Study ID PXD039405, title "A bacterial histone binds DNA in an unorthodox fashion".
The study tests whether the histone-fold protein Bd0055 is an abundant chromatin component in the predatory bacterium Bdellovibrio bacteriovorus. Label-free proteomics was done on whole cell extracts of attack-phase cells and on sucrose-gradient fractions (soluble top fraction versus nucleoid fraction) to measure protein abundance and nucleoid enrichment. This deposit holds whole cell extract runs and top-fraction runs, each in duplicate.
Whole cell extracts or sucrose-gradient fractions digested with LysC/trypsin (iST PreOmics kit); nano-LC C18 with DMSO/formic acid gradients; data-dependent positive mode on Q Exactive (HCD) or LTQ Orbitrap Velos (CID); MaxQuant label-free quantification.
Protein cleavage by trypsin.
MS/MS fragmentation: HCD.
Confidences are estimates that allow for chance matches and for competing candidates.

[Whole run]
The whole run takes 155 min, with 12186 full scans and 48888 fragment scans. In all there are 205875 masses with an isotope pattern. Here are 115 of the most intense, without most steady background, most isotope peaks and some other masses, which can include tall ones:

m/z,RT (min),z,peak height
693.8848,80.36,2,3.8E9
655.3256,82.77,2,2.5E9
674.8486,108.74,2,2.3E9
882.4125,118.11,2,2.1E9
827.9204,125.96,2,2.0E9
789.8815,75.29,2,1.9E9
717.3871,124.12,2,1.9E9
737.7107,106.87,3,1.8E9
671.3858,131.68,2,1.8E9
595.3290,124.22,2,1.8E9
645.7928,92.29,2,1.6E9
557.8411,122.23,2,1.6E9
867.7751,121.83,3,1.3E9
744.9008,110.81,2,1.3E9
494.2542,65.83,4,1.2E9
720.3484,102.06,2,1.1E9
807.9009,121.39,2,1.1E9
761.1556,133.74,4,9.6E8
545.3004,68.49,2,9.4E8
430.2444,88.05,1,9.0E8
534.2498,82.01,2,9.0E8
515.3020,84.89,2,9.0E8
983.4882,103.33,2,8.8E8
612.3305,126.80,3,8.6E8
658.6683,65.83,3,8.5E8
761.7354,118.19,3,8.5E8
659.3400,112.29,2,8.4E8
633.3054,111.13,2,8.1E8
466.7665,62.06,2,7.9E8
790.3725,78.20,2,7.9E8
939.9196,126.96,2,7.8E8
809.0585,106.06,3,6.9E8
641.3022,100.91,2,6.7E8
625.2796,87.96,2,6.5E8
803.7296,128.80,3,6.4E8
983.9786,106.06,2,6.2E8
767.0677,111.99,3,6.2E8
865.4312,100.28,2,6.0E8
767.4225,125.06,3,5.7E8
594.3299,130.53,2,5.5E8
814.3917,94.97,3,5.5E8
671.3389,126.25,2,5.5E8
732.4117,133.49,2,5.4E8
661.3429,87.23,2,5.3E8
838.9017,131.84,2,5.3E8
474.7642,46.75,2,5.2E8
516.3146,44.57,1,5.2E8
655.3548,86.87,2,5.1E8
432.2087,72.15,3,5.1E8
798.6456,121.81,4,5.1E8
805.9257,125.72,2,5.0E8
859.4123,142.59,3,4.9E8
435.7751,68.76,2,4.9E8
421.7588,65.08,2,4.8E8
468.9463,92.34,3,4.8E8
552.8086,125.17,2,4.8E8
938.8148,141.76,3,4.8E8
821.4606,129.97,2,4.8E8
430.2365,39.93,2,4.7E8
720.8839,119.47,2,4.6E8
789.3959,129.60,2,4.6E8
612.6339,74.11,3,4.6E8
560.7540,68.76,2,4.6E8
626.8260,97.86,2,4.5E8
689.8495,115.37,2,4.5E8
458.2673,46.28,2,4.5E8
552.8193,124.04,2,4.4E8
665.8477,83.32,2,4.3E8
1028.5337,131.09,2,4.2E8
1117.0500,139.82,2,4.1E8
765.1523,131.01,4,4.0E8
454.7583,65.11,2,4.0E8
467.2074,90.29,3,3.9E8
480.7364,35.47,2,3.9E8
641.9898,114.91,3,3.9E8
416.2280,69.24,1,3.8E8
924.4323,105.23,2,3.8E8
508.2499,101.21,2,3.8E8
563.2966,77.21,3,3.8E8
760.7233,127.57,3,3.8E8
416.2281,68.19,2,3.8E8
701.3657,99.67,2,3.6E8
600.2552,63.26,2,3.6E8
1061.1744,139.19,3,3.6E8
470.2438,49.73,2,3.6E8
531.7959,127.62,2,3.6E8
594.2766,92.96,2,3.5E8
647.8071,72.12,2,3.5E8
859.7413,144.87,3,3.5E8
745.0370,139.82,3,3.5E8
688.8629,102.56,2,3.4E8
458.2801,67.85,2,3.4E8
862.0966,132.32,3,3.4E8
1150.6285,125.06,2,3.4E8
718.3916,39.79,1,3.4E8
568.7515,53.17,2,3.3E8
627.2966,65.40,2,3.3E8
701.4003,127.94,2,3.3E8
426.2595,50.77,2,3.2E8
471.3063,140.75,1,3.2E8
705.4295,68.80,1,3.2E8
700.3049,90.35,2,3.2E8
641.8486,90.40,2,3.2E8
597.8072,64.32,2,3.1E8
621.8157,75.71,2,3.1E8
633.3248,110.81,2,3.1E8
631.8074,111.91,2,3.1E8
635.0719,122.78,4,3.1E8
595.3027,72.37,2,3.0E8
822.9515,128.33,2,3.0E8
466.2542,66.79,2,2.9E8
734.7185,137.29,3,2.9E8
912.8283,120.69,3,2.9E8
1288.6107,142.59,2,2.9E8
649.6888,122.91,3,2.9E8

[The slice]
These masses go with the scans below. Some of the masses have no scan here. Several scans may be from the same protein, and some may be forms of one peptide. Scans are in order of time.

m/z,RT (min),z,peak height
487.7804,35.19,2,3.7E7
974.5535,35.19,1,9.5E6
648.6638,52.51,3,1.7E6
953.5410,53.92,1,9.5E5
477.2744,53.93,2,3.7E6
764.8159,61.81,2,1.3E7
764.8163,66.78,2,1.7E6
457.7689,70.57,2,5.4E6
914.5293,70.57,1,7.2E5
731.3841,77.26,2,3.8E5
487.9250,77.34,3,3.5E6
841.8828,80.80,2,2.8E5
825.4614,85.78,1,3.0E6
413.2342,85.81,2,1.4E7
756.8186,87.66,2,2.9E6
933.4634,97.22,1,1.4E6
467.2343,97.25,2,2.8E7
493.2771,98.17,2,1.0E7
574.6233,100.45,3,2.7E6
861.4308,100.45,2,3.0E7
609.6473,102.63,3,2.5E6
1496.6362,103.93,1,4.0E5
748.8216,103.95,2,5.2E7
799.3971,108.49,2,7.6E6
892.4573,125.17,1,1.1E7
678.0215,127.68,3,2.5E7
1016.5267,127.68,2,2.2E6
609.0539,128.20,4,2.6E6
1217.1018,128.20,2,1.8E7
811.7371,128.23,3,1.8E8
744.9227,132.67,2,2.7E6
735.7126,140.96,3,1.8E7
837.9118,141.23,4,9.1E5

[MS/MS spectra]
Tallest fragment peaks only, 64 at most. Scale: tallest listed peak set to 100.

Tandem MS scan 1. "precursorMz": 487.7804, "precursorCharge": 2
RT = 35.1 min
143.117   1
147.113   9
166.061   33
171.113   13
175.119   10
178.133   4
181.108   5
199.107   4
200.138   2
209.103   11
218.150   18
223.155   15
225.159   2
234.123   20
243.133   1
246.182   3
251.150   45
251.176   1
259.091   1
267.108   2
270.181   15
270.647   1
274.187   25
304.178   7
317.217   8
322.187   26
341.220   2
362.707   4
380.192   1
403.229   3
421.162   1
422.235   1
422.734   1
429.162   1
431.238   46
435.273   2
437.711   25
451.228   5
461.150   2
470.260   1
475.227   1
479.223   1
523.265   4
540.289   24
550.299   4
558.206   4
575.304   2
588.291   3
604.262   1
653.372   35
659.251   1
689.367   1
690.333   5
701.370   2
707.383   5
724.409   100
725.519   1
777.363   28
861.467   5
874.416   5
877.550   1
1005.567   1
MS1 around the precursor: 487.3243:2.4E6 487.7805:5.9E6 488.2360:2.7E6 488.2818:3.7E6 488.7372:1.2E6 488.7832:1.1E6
Assigned peaks: {"y1 +R": 175.12, "y2 +V": 274.19, "y3 +E": 403.23, "y4 +H": 540.29, "y4²⁺": 270.65, "y5 +I": 653.37, "y6 +A": 724.41, "y6²⁺": 362.71, "y7 +H": 861.47, "y7²⁺": 431.24, "b2 +IH": 251.15, "b3 +A": 322.19, "b4 +I": 435.27, "b6 +HE": 701.37, "y4-NH3": 523.27, "y6-NH3": 707.38, "y7-H2O²⁺": 422.24, "b3-H2O": 304.18, "a2": 223.16, "int(HA-CO)": 181.11, "int(HA)": 209.10, "int(HE)": 267.11, "int(IHE)": 380.19, "int(AIHE)": 451.23}
Possible identities:
* IHAIHEVR	near certain, 99%
Protein: Elongation factor G 2 (fusA2, Q6MP77) (or a close relative)

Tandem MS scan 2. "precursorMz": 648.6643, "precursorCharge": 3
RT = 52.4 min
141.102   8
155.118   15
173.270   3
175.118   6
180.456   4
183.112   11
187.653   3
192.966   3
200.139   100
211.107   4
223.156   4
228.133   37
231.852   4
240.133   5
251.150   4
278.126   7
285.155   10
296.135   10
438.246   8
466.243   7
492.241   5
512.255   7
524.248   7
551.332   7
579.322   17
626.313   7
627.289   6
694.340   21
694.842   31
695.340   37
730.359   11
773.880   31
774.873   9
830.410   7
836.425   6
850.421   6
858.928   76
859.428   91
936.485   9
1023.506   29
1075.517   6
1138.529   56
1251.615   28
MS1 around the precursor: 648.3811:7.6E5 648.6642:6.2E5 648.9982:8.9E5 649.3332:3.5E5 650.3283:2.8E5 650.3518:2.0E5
Assigned peaks: {"y1 +R": 175.12, "y4 +TSE": 492.24, "y6 +TT": 694.34, "y8 +GK[+57.0215]": 936.49, "y9 +S": 1023.51, "y9²⁺": 512.26, "y10 +D": 1138.53, "y11 +I": 1251.62, "y11²⁺": 626.31, "y12²⁺ +H": 694.84, "y13²⁺ +A": 730.36, "y14²⁺ +S": 773.88, "y15²⁺ +I": 830.41, "y16²⁺ +G": 858.93, "b2 +NI": 228.13, "b3 +G": 285.16, "y16-NH3²⁺": 850.42, "b2-NH3": 211.11, "a2": 200.14, "int(HI-CO)": 223.16, "int(HI)": 251.15, "int(SAH-H2O)": 278.13, "int(SAH)": 296.14, "y12²⁺+i": 695.34, "y16²⁺+i": 859.43}
Possible identities:
* NIGISAHIDSGK[+57.0215]TTTSER	likely, 75%
Protein: Elongation factor G 2 (fusA2, Q6MP77), if the peptide is right

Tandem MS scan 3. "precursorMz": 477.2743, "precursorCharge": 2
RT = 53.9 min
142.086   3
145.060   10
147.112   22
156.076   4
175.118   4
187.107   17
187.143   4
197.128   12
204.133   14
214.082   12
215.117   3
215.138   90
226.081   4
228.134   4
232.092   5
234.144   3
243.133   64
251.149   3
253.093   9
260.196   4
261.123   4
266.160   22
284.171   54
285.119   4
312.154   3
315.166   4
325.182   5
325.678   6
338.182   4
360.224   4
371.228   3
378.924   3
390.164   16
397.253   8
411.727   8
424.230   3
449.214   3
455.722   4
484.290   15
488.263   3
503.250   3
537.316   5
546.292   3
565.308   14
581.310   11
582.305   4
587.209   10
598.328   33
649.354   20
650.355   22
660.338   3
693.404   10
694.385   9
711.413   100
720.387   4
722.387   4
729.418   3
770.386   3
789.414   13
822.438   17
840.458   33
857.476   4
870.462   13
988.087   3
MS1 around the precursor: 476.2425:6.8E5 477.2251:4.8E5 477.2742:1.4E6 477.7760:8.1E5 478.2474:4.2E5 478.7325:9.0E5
Assigned peaks: {"y1 +K": 147.11, "y2 +H": 284.17, "y3 +L": 397.25, "y4 +S": 484.29, "y5 +N": 598.33, "y6 +L": 711.41, "y7 +E": 840.46, "b2 +LE": 243.13, "y2-H2O": 266.16, "y6-H2O": 693.40, "y6-NH3": 694.39, "y7-H2O": 822.44, "y7-H2O²⁺": 411.73, "a2": 215.14, "int(LN)": 228.13, "int(LH)": 251.15, "int(LNS)": 315.17, "int(SLH)": 338.18}
Possible identities:
* LELNSLHK	near certain, 99%
Protein: ATP-dependent protease La domain protein (lon, Q6ML08)

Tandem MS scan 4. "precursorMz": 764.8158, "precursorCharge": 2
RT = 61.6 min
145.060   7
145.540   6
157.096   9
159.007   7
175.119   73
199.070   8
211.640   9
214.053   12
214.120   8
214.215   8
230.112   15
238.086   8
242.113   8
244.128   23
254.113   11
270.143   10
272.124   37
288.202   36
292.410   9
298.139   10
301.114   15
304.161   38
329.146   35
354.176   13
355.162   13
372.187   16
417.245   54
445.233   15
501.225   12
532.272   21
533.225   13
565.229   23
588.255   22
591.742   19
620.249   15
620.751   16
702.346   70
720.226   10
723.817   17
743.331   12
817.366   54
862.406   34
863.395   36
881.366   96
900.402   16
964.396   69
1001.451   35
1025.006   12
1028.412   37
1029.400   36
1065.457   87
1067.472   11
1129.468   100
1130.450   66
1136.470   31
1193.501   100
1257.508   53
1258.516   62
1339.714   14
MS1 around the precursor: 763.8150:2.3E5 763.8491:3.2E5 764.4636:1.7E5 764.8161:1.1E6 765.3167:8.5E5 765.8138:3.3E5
Assigned peaks: {"y1 +R": 175.12, "y2 +E": 304.16, "y3 +L": 417.25, "y4 +D": 532.27, "y7 +DSM[+15.9949]": 881.37, "y9²⁺ +TM[+15.9949]": 565.23, "y11 +GA": 1257.51, "b3 +DGV": 272.12, "b4 +G": 329.15, "b6 +AT": 501.23, "y6-CH4SO": 702.35, "y7-CH4SO": 817.37, "y9-CH4SO": 1065.46, "y10-H2O²⁺": 591.74, "y11-H2O²⁺": 620.25, "b3-H2O": 254.11, "a2": 145.06, "a3": 244.13, "int(GVG)": 214.12, "int(GAT)": 230.11, "y11-H2O²⁺+i": 620.75, "y11+i": 1258.52}
Possible identities:
* DGVGATM[+15.9949]DSM[+15.9949]DLER	near certain, 99%
Protein: Elongation factor G 2 (fusA2, Q6MP77)

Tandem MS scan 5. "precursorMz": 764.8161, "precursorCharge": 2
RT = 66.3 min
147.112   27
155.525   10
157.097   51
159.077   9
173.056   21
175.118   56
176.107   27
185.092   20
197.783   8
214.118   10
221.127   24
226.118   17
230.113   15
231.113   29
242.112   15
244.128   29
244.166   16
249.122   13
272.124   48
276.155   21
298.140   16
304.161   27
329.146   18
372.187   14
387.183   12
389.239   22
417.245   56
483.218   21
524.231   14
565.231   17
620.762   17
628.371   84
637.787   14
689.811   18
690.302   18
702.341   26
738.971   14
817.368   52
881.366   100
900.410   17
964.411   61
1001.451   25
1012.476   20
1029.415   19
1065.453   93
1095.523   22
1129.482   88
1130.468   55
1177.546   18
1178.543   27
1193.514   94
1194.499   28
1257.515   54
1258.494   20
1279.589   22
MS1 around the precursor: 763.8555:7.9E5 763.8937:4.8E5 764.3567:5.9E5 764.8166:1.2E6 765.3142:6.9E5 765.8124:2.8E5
The same precursor as scan 4, but 5 min later. Shared peaks include scan 4's b3, b4, y1, y2, y3, y7, y9²⁺ and y11.
Assigned peaks: {"y1 +R": 175.12, "y2 +E": 304.16, "y3 +L": 417.25, "y7": 881.37, "y9²⁺ +TM[+15.9949]": 565.23, "y11 +GA": 1257.52, "b2 +DG": 173.06, "b3 +V": 272.12, "b4 +G": 329.15, "y6-CH4SO": 702.34, "y7-CH4SO": 817.37, "y9-CH4SO": 1065.45, "y11-CH4SO": 1193.51, "b6-H2O": 483.22, "a3": 244.13, "int(GVG)": 214.12, "int(GAT)": 230.11}
Possible identities:
* DGVGATM[+15.9949]DSM[+15.9949]DLER	near certain, 99%
Protein: Elongation factor G 2 (fusA2, Q6MP77)

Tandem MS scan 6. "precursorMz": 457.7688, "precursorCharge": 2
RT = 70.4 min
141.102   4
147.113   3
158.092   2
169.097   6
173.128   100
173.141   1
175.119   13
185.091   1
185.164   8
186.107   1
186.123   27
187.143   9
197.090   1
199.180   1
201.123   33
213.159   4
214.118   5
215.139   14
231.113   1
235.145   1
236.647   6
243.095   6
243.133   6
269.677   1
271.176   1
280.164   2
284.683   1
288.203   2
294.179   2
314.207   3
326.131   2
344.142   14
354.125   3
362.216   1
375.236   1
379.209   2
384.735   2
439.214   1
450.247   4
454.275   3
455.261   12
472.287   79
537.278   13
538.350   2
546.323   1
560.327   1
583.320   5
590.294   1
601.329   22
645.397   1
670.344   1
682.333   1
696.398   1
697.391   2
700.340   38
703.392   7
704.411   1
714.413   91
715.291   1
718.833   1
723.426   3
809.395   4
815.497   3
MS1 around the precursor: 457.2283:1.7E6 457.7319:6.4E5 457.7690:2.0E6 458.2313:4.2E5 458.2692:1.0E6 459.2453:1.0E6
Assigned peaks: {"y1 +R": 175.12, "y2 +L": 288.20, "y3 +S": 375.24, "y4 +P": 472.29, "y4²⁺": 236.65, "y5 +E": 601.33, "y6 +L": 714.41, "b2 +TV": 201.12, "b3 +L": 314.21, "y1-NH3": 158.09, "y2-NH3": 271.18, "y4-H2O": 454.28, "y4-NH3": 455.26, "y5-H2O": 583.32, "y6-H2O": 696.40, "y6-NH3": 697.39, "a2": 173.13, "int(PS)": 185.09, "int(VL-CO)": 185.16, "int(VL)": 213.16, "int(LE-CO)": 215.14, "int(LE)": 243.13}
Possible identities:
* TVLEPSLR	near certain, 99%
Protein: ATP-dependent protease La domain protein (lon, Q6ML08)
Probable second peptide in the scan: NVYSAFGR, charge 2, m/z 457.23; its peaks: b2 214.12, y3 379.21, y4 450.25, y5 537.28, y6 700.34

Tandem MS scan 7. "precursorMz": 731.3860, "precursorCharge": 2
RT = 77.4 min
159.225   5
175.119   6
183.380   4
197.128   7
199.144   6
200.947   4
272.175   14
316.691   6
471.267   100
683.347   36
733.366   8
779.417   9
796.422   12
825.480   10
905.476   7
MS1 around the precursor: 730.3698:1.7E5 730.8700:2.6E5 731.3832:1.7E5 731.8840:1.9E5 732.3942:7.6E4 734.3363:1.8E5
Assigned peaks: {"y1 +R": 175.12, "y4 +PAQ": 471.27, "y6 +PD": 683.35, "b6": 779.42, "a2": 272.18}
Possible identities:
* WIQTHIPDPAQR	very likely, 90%
Protein: ATP-dependent protease La domain protein (lon, Q6ML08)

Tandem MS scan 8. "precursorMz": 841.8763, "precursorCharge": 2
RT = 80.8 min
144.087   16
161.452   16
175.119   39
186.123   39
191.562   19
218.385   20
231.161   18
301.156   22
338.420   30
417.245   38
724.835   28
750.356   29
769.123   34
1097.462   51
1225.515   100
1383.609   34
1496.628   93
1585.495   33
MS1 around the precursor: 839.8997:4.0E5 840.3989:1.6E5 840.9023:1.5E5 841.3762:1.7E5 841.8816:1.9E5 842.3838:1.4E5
Assigned peaks: {"y1 +R": 175.12, "y3 +LE": 417.25, "y6 +SMD": 750.36, "y9 +TMD": 1097.46, "y11 +GA": 1225.52, "y14 +DGV": 1496.63, "b2 +GK": 186.12, "b3 +D": 301.16}
Possible identities:
* GKDGVGATMDSMDLER selected as M+1	very likely, 90%
Protein: Elongation factor G 2 (fusA2, Q6MP77)

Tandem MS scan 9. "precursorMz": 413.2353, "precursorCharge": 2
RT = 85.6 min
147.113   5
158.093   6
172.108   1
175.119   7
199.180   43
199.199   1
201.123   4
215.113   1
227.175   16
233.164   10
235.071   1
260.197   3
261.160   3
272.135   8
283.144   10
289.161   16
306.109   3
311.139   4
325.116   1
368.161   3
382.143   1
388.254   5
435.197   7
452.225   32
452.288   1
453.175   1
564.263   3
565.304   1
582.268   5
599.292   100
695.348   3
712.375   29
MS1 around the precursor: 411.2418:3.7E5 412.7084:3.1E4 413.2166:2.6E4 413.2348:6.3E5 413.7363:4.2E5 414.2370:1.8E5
Assigned peaks: {"y1 +R": 175.12, "y3 +GG": 289.16, "y4 +Y": 452.23, "y5 +F": 599.29, "y6 +L": 712.38, "b2 +IL": 227.18, "y1-NH3": 158.09, "y2-NH3": 215.11, "y3-NH3": 272.14, "y4-NH3": 435.20, "y5-NH3": 582.27, "y6-NH3": 695.35, "a2": 199.18, "int(LF-CO)": 233.16, "int(LF)": 261.16, "int(FY-CO)": 283.14, "int(FY)": 311.14, "int(FYG)": 368.16}
Possible identities:
* ILFYGGR	near certain, 99%
Protein: Elongation factor G 2 (fusA2, Q6MP77)

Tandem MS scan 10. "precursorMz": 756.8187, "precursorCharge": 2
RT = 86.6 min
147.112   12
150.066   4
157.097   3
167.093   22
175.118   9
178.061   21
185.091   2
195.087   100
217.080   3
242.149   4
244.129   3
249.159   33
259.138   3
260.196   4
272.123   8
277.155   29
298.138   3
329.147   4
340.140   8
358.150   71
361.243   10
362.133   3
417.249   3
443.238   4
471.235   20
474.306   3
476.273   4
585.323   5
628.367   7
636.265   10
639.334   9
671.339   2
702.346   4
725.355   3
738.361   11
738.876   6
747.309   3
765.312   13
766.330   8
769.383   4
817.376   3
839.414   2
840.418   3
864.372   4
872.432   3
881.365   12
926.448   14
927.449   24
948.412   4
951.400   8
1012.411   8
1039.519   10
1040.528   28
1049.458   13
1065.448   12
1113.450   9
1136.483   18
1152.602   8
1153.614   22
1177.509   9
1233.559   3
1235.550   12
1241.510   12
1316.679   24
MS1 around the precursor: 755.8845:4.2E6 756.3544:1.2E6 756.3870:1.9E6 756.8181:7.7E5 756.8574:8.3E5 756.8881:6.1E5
Against scan 4, this peptide measures about 15.99 Da lighter. Shared peaks include scan 4's b3, b4, y1, y3 and y7. Shifted by that mass: scan 4's y11 to 1241.51.
Assigned peaks: {"y1 +R": 175.12, "y3 +LE": 417.25, "y6 +SM[+15.9949]D": 766.33, "y7 +D": 881.37, "y8 +M": 1012.41, "y9 +T": 1113.45, "y11 +GA": 1241.51, "b3 +DGV": 272.12, "b4 +G": 329.15, "b8": 747.31, "y8-CH4SO": 948.41, "y9-CH4SO": 1049.46, "y11-CH4SO": 1177.51, "a3": 244.13}
Possible identities:
* DGVGATMDSM[+15.9949]DLER	very likely, 90%
Protein: Elongation factor G 2 (fusA2, Q6MP77)
Probable second peptide in the scan: YLVANSVEGMDADK, charge 2, m/z 756.36; its peaks: y1 147.11, b2 277.16, y6 636.27, y8 864.37, y9 951.40, y10 1065.45, y11 1136.48, y12 1235.55

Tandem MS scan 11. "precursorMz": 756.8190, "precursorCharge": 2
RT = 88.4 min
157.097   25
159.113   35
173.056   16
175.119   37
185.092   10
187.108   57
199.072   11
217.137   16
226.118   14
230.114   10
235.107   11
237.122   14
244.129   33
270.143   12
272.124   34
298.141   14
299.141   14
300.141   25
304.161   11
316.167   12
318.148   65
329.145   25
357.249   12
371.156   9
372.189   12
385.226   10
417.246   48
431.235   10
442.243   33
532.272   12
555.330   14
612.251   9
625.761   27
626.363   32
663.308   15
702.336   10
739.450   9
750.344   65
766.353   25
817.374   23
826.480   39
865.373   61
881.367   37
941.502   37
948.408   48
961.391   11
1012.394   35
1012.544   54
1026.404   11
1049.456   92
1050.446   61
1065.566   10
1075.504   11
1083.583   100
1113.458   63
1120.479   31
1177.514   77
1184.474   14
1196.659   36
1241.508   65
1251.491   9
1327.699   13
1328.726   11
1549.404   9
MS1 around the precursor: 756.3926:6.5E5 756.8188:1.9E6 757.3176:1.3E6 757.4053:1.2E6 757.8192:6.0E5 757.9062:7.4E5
The same precursor as scan 10, but 2 min later. A modification may sit on another residue here, which would move the fragments between the two sites. The peaks in common include scan 10's b3, b4, y1, y3, y8, y9 and y11.
Assigned peaks: {"y1 +R": 175.12, "y2 +E": 304.16, "y3 +L": 417.25, "y4 +D": 532.27, "y5 +M": 663.31, "y6 +S": 750.34, "y7 +D": 865.37, "y8 +M[+15.9949]": 1012.39, "y9 +T": 1113.46, "y11 +GA": 1241.51, "b2 +DG": 173.06, "b3 +V": 272.12, "b4 +G": 329.15, "y8-CH4SO": 948.41, "y9-CH4SO": 1049.46, "y11-CH4SO": 1177.51, "y11-H2O²⁺": 612.25, "a3": 244.13, "int(GAT)": 230.11}
Possible identities:
* DGVGATM[+15.9949]DSMDLER	near certain, 99%
Protein: Elongation factor G 2 (fusA2, Q6MP77)
Probable second peptide in the scan: SVMLAADSIALGHTK, charge 2, m/z 757.41; its peaks: b2 187.11, b3 318.15, b4 431.24, y4 442.24, y6 626.36, y7 739.45, y8 826.48, y9 941.50, y10 1012.54, y11 1083.58, y12 1196.66, y13 1327.70

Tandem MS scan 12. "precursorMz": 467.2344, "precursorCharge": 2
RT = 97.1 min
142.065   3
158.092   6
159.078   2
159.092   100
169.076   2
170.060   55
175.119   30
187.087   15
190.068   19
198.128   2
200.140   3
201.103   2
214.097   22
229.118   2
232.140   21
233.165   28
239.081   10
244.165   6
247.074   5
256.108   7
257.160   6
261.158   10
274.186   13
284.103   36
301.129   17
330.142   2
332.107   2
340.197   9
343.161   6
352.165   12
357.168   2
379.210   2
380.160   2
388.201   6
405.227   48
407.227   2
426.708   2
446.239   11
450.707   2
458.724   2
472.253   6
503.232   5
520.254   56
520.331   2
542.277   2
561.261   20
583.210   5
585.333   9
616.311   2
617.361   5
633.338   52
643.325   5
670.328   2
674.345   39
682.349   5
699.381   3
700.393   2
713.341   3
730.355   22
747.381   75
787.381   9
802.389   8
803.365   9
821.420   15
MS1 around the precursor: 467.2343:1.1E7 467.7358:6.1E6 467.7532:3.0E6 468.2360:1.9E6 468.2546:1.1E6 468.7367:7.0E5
Assigned peaks: {"y1 +R": 175.12, "y2 +V": 274.19, "y3 +M": 405.23, "y4 +D": 520.25, "y5 +I": 633.34, "y6 +N": 747.38, "b2 +WN": 301.13, "y1-NH3": 158.09, "y2-NH3": 257.16, "y3-NH3": 388.20, "y4-NH3": 503.23, "y5-NH3": 616.31, "y6-NH3": 730.36, "b2-NH3": 284.10, "prec-NH3²⁺": 458.72, "int(ID)": 229.12, "int(DM)": 247.07, "int(NID)": 343.16, "imm W": 159.09}
Possible identities:
* WNIDMVR	near certain, 99%
Protein: Elongation factor G 2 (fusA2, Q6MP77)

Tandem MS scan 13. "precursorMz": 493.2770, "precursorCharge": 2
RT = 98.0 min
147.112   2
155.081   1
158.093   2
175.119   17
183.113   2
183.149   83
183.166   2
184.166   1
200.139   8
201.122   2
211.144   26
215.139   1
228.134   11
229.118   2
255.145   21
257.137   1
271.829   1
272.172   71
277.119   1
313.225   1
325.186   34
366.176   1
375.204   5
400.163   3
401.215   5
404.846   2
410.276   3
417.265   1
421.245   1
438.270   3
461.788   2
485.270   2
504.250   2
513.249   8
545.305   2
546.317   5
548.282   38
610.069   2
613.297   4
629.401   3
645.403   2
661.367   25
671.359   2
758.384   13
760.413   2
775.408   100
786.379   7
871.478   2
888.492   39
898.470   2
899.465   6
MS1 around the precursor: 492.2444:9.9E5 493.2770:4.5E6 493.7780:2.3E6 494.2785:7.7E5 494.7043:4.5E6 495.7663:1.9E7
Assigned peaks: {"y1 +R": 175.12, "y2 +P": 272.17, "y3 +E": 401.22, "y4 +F": 548.28, "y5 +I": 661.37, "y6 +N": 775.41, "y7 +L": 888.49, "b2 +PL": 211.14, "b3 +N": 325.19, "b4 +I": 438.27, "y1-NH3": 158.09, "y2-NH3": 255.15, "y6-NH3": 758.38, "b4-NH3": 421.25, "a2": 183.15, "a4": 410.28, "int(LN-CO)": 200.14, "int(LN)": 228.13, "int(FE)": 277.12, "int(NIF)": 375.20}
Possible identities:
* PLNIFEPR	near certain, 99%
Protein: ATP-dependent protease La domain protein (lon, Q6ML08)

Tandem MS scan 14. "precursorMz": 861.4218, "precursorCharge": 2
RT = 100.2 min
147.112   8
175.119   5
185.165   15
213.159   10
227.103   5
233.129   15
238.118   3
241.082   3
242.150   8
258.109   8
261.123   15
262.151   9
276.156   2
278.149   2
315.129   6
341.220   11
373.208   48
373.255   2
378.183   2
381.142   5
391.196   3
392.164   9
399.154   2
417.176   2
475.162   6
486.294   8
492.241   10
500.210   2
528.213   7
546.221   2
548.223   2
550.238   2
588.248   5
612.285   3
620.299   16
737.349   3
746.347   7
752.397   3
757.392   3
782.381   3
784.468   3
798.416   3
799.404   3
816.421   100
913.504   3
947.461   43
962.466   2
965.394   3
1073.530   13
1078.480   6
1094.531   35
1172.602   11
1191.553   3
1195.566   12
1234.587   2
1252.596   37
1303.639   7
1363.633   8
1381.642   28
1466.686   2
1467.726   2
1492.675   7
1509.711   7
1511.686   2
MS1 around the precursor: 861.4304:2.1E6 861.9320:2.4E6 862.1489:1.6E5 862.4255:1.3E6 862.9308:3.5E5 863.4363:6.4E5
Assigned peaks: {"y1 +K": 147.11, "y2 +E": 276.16, "y3 +P": 373.21, "y4 +I": 486.29, "y7 +GQI": 784.47, "y8 +E": 913.50, "y9 +C[+57.0215]": 1073.53, "y10 +V": 1172.60, "y11 +M": 1303.64, "y12 +Y": 1466.69, "y13²⁺ +P": 782.38, "b5": 550.24, "b3-H2O": 238.12}
Possible identities:
* GTPYMVC[+57.0215]EGQIIPEK	very likely, 90%
Protein: ATP-dependent protease La domain protein (lon, Q6ML08)
Probable second peptide in the scan: VLQEGTFMPVGATESR, charge 2, m/z 861.43; its peaks: y1 175.12, b2 213.16, y2 262.15, b3 341.22, y3 391.20, y4 492.24, y6 620.30, y8 816.42, y9 947.46, y10 1094.53, y12 1252.60, y13 1381.64, y14 1509.71

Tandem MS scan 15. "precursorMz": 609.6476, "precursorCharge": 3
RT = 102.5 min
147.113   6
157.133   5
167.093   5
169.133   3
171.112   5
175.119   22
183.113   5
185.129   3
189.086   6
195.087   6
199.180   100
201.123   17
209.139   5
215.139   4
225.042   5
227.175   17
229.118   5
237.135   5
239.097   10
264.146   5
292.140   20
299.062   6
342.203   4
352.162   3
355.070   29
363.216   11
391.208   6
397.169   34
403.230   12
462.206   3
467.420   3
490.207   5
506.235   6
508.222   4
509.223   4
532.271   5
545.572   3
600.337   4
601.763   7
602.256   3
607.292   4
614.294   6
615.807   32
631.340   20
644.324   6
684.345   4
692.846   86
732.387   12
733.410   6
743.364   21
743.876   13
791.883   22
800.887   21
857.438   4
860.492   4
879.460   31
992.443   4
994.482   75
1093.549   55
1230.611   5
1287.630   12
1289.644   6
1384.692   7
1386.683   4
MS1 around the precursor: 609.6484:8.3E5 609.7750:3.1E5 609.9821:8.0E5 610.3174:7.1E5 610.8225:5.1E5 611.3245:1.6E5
Assigned peaks: {"y1 +R": 175.12, "y3 +VE": 403.23, "y4 +E": 532.27, "y5 +V": 631.34, "y6 +T": 732.39, "y7 +F": 879.46, "y8 +D": 994.48, "y9 +V": 1093.55, "y10 +H": 1230.61, "y10²⁺": 615.81, "y11 +G": 1287.63, "y11²⁺": 644.32, "y12 +P": 1384.69, "y12²⁺": 692.85, "y13²⁺ +T": 743.36, "y14²⁺ +D": 800.89, "b2 +LI": 227.18, "b3 +D": 342.20, "y10-NH3²⁺": 607.29, "y14-H2O²⁺": 791.88, "a2": 199.18, "int(GH-CO)": 167.09, "int(TV-H2O)": 183.11, "int(GH)": 195.09, "int(TV)": 201.12, "int(HV-CO)": 209.14, "int(ID)": 229.12, "int(HV)": 237.14, "int(PGH)": 292.14, "int(HVD)": 352.16, "int(PGHV)": 391.21, "int(PGHVD)": 506.24}
Possible identities:
* LIDTPGHVDFTVEVER	very likely, 90%
* IIDTPGHVDFTVEVER	long shot, 5%
Protein: Elongation factor G 2 (fusA2, Q6MP77) (or a close relative)

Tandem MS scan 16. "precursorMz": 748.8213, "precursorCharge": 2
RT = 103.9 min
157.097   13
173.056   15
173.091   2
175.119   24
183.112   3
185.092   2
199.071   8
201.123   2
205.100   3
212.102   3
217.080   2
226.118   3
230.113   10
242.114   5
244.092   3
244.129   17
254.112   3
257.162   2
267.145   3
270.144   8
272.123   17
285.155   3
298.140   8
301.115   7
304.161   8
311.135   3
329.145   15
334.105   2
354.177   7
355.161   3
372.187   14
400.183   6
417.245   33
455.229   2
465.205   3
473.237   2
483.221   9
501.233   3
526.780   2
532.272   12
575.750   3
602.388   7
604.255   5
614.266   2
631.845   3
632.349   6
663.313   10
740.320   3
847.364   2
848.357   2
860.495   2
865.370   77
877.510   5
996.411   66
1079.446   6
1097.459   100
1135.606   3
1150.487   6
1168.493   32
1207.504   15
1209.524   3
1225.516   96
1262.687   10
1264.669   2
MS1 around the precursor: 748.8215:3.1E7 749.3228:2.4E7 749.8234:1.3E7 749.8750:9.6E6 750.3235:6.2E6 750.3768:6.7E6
Relative to scan 10, this peptide measures about 15.99 Da lighter. Shared peaks include that scan's b3, b4, y1 and y3. Moved by the same mass: scan 10's y7 to 865.37, y8 to 996.41, y9 to 1097.46, y11 to 1225.52.
Assigned peaks: {"y1 +R": 175.12, "y2 +E": 304.16, "y3 +L": 417.25, "y4 +D": 532.27, "y5 +M": 663.31, "y7 +DS": 865.37, "y8 +M": 996.41, "y9 +T": 1097.46, "y10 +A": 1168.49, "y11 +G": 1225.52, "b2 +DG": 173.06, "b3 +V": 272.12, "b4 +G": 329.15, "b5 +A": 400.18, "b6 +T": 501.23, "y7-H2O": 847.36, "y9-H2O": 1079.45, "y10-H2O": 1150.49, "y10-H2O²⁺": 575.75, "y11-H2O": 1207.50, "y11-H2O²⁺": 604.26, "b3-H2O": 254.11, "b4-H2O": 311.14, "b6-H2O": 483.22, "a3": 244.13, "a5": 372.19, "a6": 473.24, "int(GV)": 157.10, "int(AT)": 173.09, "int(GAT-H2O)": 212.10, "int(GAT)": 230.11, "int(GVGA)": 285.16, "int(MDS)": 334.11}
Possible identities:
* DGVGATMDSMDLER	near certain, 99%
Protein: Elongation factor G 2 (fusA2, Q6MP77)

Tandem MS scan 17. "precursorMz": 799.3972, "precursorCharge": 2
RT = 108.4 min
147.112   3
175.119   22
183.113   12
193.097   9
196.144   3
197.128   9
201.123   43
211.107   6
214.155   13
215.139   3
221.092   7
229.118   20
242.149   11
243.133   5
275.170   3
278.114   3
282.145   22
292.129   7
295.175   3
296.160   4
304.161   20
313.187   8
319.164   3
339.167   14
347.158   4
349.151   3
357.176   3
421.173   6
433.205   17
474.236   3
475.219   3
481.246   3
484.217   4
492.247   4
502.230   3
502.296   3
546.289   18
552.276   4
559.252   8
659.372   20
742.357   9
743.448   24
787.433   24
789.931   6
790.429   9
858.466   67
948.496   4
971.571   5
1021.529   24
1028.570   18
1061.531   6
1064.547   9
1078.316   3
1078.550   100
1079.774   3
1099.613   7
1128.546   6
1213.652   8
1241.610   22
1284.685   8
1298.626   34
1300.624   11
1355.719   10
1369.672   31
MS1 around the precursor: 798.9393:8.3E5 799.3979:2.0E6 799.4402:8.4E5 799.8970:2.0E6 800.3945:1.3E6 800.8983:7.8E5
Assigned peaks: {"y1 +R": 175.12, "y2 +E": 304.16, "y3 +E": 433.21, "y4 +I": 546.29, "y5 +I": 659.37, "y6 +Q": 787.43, "y7 +A": 858.47, "y8 +Y": 1021.53, "y9 +G": 1078.55, "y10 +Y": 1241.61, "y11 +G": 1298.63, "y12 +A": 1369.67, "b2 +EV": 229.12, "b4 +AG": 357.18, "y9-NH3": 1061.53, "b2-H2O": 211.11, "b3-H2O": 282.15, "b4-H2O": 339.17, "b5-H2O": 502.23, "b6-H2O": 559.25, "a2": 201.12, "int(GY-CO)": 193.10, "int(IE-CO)": 215.14, "int(GY)": 221.09, "int(IE)": 243.13, "int(GYG)": 278.11, "int(AGY)": 292.13, "int(AGYG)": 349.15}
Possible identities:
* EVAGYGYAQIIEER	near certain, 99%
Protein: ATP-dependent protease La domain protein (lon, Q6ML08)
Probable second peptide in the scan: QIAANAGLDGAIVLDR, charge 2, m/z 798.94; its peaks: b2 242.15, b3 313.19, y4 502.30, y10 1028.57, y11 1099.61, y12 1213.65, y13 1284.69, y14 1355.72

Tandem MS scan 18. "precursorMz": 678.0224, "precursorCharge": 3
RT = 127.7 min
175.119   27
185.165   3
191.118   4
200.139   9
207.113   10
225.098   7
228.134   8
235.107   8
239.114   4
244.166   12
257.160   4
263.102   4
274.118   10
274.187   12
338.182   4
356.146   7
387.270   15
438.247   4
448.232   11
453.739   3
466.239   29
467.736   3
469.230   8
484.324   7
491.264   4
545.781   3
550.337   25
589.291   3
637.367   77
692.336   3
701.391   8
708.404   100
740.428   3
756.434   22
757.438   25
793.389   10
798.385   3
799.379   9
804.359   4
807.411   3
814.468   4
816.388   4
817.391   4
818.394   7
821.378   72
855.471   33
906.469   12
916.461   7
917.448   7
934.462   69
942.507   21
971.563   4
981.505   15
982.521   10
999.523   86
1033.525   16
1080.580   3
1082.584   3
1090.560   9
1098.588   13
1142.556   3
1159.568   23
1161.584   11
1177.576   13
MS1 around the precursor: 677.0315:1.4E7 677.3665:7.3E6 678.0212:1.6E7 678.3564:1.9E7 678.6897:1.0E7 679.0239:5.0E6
Assigned peaks: {"y1 +R": 175.12, "y2 +V": 274.19, "y3 +L": 387.27, "y4 +Y": 550.34, "y5 +S": 637.37, "y6 +A": 708.40, "y7 +F": 855.47, "y8 +S": 942.51, "y9 +G": 999.52, "y10 +V": 1098.59, "b2 +NL": 228.13, "b4 +TH": 466.24, "b6 +PE": 692.34, "b7 +E": 821.38, "b8 +I": 934.46, "b8²⁺": 467.74, "b9 +V": 1033.53, "b10 +G": 1090.56, "b10²⁺": 545.78, "b11 +S": 1177.58, "b11²⁺": 589.29, "y2-NH3": 257.16, "y9-H2O": 981.51, "y9-H2O²⁺": 491.26, "y10-H2O": 1080.58, "b4-H2O": 448.23, "b7-NH3": 804.36, "b8-H2O": 916.46, "b8-NH3": 917.45, "b11-H2O": 1159.57, "a2": 200.14, "a4": 438.25, "a8": 906.47, "int(SF-CO)": 207.11, "int(SF)": 235.11, "int(TH)": 239.11, "int(PEE)": 356.15, "int(PEEI)": 469.23}
Possible identities:
* NLTHPEEIVGSFASYLVR	near certain, 99%
Protein: ATP-dependent protease La domain protein (lon, Q6ML08)

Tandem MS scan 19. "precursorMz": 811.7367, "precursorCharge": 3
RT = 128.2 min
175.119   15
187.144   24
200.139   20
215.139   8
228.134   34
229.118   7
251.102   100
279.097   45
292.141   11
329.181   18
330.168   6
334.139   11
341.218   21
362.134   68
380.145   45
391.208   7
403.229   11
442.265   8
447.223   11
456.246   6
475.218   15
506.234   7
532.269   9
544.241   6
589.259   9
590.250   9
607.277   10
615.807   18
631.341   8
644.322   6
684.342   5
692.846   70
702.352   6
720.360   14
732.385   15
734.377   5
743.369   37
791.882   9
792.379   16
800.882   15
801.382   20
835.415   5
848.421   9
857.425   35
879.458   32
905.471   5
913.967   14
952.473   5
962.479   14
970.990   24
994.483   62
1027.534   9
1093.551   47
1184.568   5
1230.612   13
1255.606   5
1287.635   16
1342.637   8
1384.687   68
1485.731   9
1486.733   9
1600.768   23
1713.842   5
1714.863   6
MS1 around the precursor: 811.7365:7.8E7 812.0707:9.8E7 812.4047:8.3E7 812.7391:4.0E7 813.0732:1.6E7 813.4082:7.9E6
Relative to scan 15, the neutral mass is about 606.27 Da heavier. Recurring here: scan 15's y10, y10²⁺, y11, y11²⁺, y12, y12²⁺, y13²⁺ and y14²⁺.
Assigned peaks: {"y1 +R": 175.12, "y3 +VE": 403.23, "y4 +E": 532.27, "y5 +V": 631.34, "y6 +T": 732.39, "y7 +F": 879.46, "y8 +D": 994.48, "y9 +V": 1093.55, "y10 +H": 1230.61, "y10²⁺": 615.81, "y11 +G": 1287.64, "y11²⁺": 644.32, "y12 +P": 1384.69, "y12²⁺": 692.85, "y13 +T": 1485.73, "y13²⁺": 743.37, "y14 +D": 1600.77, "y14²⁺": 800.88, "y15 +I": 1713.84, "y15²⁺": 857.43, "y16²⁺ +L": 913.97, "y17²⁺ +N": 970.99, "y18²⁺ +I": 1027.53, "b2 +DY": 279.10, "b3 +T": 380.15, "b5 +IN": 607.28, "b6 +L": 720.36, "y14-H2O²⁺": 791.88, "y15-H2O²⁺": 848.42, "y17-NH3²⁺": 962.48, "b3-H2O": 362.13, "b4-H2O": 475.22, "b5-H2O": 589.26, "b5-NH3": 590.25, "b6-H2O": 702.35, "a2": 251.10, "int(TI-CO)": 187.14, "int(IN-CO)": 200.14, "int(TI)": 215.14, "int(IN)": 228.13, "int(ID)": 229.12, "int(PGH)": 292.14, "int(TIN)": 329.18, "int(IDT)": 330.17, "int(INL)": 341.22, "int(PGHV)": 391.21, "int(TINL)": 442.27, "int(NLID)": 456.25, "int(PGHVD)": 506.23, "y14-H2O²⁺+i": 792.38, "y14²⁺+i": 801.38, "y13+i": 1486.73}
Possible identities:
* DYTINLIDTPGHVDFTVEVER	near certain, 99%
Protein: Elongation factor G 2 (fusA2, Q6MP77)
Probable second peptide in the scan: APISAMTSYIDDALR, charge 2, m/z 812.40; its peaks: y8 952.47, y10 1184.57, y11 1255.61, y12 1342.64

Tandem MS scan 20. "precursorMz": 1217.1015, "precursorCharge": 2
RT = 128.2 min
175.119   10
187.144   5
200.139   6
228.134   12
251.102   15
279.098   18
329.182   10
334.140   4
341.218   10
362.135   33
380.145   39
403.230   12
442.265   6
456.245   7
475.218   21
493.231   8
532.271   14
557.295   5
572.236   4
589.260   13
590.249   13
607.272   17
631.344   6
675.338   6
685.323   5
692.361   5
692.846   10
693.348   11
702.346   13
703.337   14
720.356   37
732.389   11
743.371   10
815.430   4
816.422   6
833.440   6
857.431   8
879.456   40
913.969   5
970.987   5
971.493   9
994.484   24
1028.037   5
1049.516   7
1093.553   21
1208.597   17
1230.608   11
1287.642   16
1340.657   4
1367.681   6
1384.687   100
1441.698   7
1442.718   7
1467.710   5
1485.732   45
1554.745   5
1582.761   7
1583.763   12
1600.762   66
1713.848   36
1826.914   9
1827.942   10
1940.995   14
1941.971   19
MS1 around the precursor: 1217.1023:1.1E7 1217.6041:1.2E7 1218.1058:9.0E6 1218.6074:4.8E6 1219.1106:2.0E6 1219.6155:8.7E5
The same neutral mass as scan 19, in a different charge state and at about the same time. Recurring here: that scan's y12²⁺, y13, y13²⁺, y14, y15, y15²⁺, y16²⁺ and y17²⁺.
Assigned peaks: {"y1 +R": 175.12, "y3 +VE": 403.23, "y4 +E": 532.27, "y5 +V": 631.34, "y6 +T": 732.39, "y7 +F": 879.46, "y8 +D": 994.48, "y9 +V": 1093.55, "y10 +H": 1230.61, "y11 +G": 1287.64, "y12 +P": 1384.69, "y12²⁺": 692.85, "y13 +T": 1485.73, "y13²⁺": 743.37, "y14 +D": 1600.76, "y15 +I": 1713.85, "y15²⁺": 857.43, "y16 +L": 1826.91, "y16²⁺": 913.97, "y17²⁺ +N": 970.99, "b2 +DY": 279.10, "b3 +T": 380.15, "b4 +I": 493.23, "b5 +N": 607.27, "b6 +L": 720.36, "b7 +I": 833.44, "b9 +DT": 1049.52, "b12 +PGH": 1340.66, "b14 +VD": 1554.75, "y13-H2O": 1467.71, "y14-H2O": 1582.76, "b3-H2O": 362.14, "b4-H2O": 475.22, "b5-H2O": 589.26, "b5-NH3": 590.25, "b6-H2O": 702.35, "b7-H2O": 815.43, "b7-NH3": 816.42, "a2": 251.10, "a6": 692.36, "prec-NH3²⁺": 1208.60, "int(IN-CO)": 200.14, "int(IN)": 228.13, "int(TIN)": 329.18, "int(INL)": 341.22, "int(TINL)": 442.27, "int(NLID)": 456.25, "y12²⁺+i": 693.35, "y17²⁺+i": 971.49, "y14-H2O+i": 1583.76}
Possible identities:
* DYTINLIDTPGHVDFTVEVER	near certain, 99%
Protein: Elongation factor G 2 (fusA2, Q6MP77)

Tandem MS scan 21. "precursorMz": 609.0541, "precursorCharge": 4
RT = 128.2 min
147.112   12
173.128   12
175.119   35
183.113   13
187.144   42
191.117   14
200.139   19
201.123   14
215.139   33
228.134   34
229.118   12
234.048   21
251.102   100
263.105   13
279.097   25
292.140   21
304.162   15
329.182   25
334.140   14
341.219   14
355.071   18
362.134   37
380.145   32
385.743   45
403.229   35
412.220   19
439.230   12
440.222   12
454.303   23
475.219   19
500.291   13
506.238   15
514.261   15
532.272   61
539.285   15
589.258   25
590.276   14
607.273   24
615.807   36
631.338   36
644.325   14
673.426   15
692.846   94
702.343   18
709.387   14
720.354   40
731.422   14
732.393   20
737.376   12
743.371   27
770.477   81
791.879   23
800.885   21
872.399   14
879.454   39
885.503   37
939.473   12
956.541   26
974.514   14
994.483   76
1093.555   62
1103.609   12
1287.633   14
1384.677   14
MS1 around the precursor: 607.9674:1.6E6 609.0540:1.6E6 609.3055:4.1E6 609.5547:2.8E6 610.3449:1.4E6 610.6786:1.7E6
The same neutral mass as scan 19, in a different charge state and at about the same time. Shared peaks include that scan's y9, y10²⁺, y11, y11²⁺, y12, y12²⁺, y13²⁺ and y14²⁺.
Assigned peaks: {"y1 +R": 175.12, "y2 +E": 304.16, "y3 +V": 403.23, "y4 +E": 532.27, "y5 +V": 631.34, "y6 +T": 732.39, "y7 +F": 879.45, "y8 +D": 994.48, "y9 +V": 1093.56, "y10²⁺ +H": 615.81, "y11 +G": 1287.63, "y11²⁺": 644.33, "y12 +P": 1384.68, "y12²⁺": 692.85, "y13²⁺ +T": 743.37, "y14²⁺ +D": 800.89, "b2 +DY": 279.10, "b3 +T": 380.15, "b5 +IN": 607.27, "b6 +L": 720.35, "y4-H2O": 514.26, "y14-H2O²⁺": 791.88, "b3-H2O": 362.13, "b4-H2O": 475.22, "b5-H2O": 589.26, "b6-H2O": 702.34, "a2": 251.10, "int(TV-CO)": 173.13, "int(TV-H2O)": 183.11, "int(TI-CO)": 187.14, "int(IN-CO)": 200.14, "int(TV)": 201.12, "int(TI)": 215.14, "int(IN)": 228.13, "int(ID)": 229.12, "int(DF)": 263.11, "int(PGH)": 292.14, "int(TIN)": 329.18, "int(INL)": 341.22, "int(INLI)": 454.30, "int(PGHVD)": 506.24}
Possible identities:
* DYTINLIDTPGHVDFTVEVER	near certain, 99%
Protein: Elongation factor G 2 (fusA2, Q6MP77)

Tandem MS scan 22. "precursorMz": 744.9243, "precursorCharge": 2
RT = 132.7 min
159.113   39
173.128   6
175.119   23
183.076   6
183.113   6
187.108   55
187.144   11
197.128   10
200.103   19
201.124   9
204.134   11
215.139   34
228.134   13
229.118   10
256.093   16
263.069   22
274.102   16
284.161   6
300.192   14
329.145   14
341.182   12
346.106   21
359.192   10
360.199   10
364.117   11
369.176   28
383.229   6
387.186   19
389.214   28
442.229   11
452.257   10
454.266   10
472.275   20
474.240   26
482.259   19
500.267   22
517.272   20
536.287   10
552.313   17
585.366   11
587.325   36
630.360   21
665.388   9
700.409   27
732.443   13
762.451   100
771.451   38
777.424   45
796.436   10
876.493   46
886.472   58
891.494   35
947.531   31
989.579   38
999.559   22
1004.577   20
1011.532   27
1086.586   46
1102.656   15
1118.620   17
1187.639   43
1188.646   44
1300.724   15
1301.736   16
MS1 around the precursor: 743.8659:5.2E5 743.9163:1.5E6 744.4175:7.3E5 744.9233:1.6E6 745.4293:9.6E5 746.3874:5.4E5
Assigned peaks: {"y2 +GK": 204.13, "y4 +GQ": 389.21, "y5 +Q": 517.27, "y6 +L": 630.36, "y7 +F": 777.42, "y8 +V": 876.49, "y9 +L": 989.58, "y10 +L": 1102.66, "b2 +LN[+0.9840]": 229.12, "b4 +GT": 387.19, "b5 +L": 500.27, "y2-NH3": 187.11, "b4-H2O": 369.18, "b5-H2O": 482.26, "a2": 201.12, "a4": 359.19, "a5": 472.28, "int(N[+0.9840]GT-H2O)": 256.09, "int(N[+0.9840]GT)": 274.10}
Possible identities:
* LN[+0.9840]GTLLVFLQGQGK	toss-up, 50%
* LN[+0.9840]GTLLVFIQGQGK	toss-up, 50%
Protein: ATP-dependent protease La domain protein (lon, Q6ML08)

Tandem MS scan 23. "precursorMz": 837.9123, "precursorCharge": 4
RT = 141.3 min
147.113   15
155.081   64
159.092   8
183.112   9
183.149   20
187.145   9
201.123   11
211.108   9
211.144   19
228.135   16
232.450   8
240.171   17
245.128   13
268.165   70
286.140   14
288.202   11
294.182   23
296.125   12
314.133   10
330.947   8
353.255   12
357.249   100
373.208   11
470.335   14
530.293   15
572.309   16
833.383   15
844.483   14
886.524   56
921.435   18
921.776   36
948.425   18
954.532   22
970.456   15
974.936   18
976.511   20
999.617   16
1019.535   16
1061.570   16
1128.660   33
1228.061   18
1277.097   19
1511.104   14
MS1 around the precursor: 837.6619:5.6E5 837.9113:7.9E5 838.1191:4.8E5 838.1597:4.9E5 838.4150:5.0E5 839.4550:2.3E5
Assigned peaks: {"y1 +K": 147.11, "y2 +F": 294.18, "y3²⁺ +A": 183.11, "y7": 833.38, "b2 +GP": 155.08, "b3 +L": 268.17, "a3": 240.17, "int(GVE)": 286.14}
Possible identities:
* GPLIGFPIVGVEVHLDDGAYHDVDSSYMAFK	very likely, 90%
Protein: a variant or close relative of Elongation factor G 2 (fusA2, Q6MP77)
Probable second peptide in the scan: VSPFVLDLTPESVELSETVLPLK, charge 3, m/z 838.13; its peaks: y3 357.25, y4 470.34, b5 530.29, y8 886.52

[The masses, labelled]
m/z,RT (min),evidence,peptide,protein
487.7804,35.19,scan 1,IHAIHEVR,fusA2 (or a close relative)
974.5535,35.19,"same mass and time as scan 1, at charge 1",IHAIHEVR,fusA2 (or a close relative)
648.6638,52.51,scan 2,NIGISAHIDSGK[+57.0215]TTTSER (uncertain),"fusA2, if the peptide is right"
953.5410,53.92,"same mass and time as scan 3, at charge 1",LELNSLHK,lon
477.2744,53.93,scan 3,LELNSLHK,lon
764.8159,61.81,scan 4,DGVGATM[+15.9949]DSM[+15.9949]DLER,fusA2
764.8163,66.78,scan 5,DGVGATM[+15.9949]DSM[+15.9949]DLER,fusA2
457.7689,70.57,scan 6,TVLEPSLR,lon
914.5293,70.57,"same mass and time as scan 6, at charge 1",TVLEPSLR,lon
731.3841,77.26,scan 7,WIQTHIPDPAQR,lon
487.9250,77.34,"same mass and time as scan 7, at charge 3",WIQTHIPDPAQR,lon
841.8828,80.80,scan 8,GKDGVGATMDSMDLER selected as M+1,fusA2
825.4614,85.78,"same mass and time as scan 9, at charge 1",ILFYGGR,fusA2
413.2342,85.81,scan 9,ILFYGGR,fusA2
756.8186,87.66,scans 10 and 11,DGVGATM[+15.9949]DSMDLER,fusA2
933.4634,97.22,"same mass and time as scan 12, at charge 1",WNIDMVR,fusA2
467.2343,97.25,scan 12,WNIDMVR,fusA2
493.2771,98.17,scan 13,PLNIFEPR,lon
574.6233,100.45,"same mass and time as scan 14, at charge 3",GTPYMVC[+57.0215]EGQIIPEK,lon
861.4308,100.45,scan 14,GTPYMVC[+57.0215]EGQIIPEK,lon
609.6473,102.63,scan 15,LIDTPGHVDFTVEVER,fusA2 (or a close relative)
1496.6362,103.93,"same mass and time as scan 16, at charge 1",DGVGATMDSMDLER,fusA2
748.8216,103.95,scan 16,DGVGATMDSMDLER,fusA2
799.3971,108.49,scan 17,EVAGYGYAQIIEER,lon
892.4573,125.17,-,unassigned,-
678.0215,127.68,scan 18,NLTHPEEIVGSFASYLVR,lon
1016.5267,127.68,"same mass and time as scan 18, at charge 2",NLTHPEEIVGSFASYLVR,lon
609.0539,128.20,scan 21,DYTINLIDTPGHVDFTVEVER,fusA2
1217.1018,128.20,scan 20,DYTINLIDTPGHVDFTVEVER,fusA2
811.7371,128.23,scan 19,DYTINLIDTPGHVDFTVEVER,fusA2
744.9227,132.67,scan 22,LN[+0.9840]GTLLVFLQGQGK (I or L uncertain),lon
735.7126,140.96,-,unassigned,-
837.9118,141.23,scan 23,GPLIGFPIVGVEVHLDDGAYHDVDSSYMAFK,a variant or close relative of fusA2

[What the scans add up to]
- Scans 1, 4, 5, 8, 9, 10, 11, 12, 15, 16, 19, 20, 21 and 23: 8 peptides of Elongation factor G 2 (fusA2, Q6MP77) or of its close relatives. Scan 2 may belong here too.
- Scans 3, 6, 7, 13, 14, 17, 18 and 22: 8 peptides of ATP-dependent protease La domain protein (lon, Q6ML08). These scans cover residues 20-27, 67-94, 104-134, 139-150 and 156-173 of its 205 residues.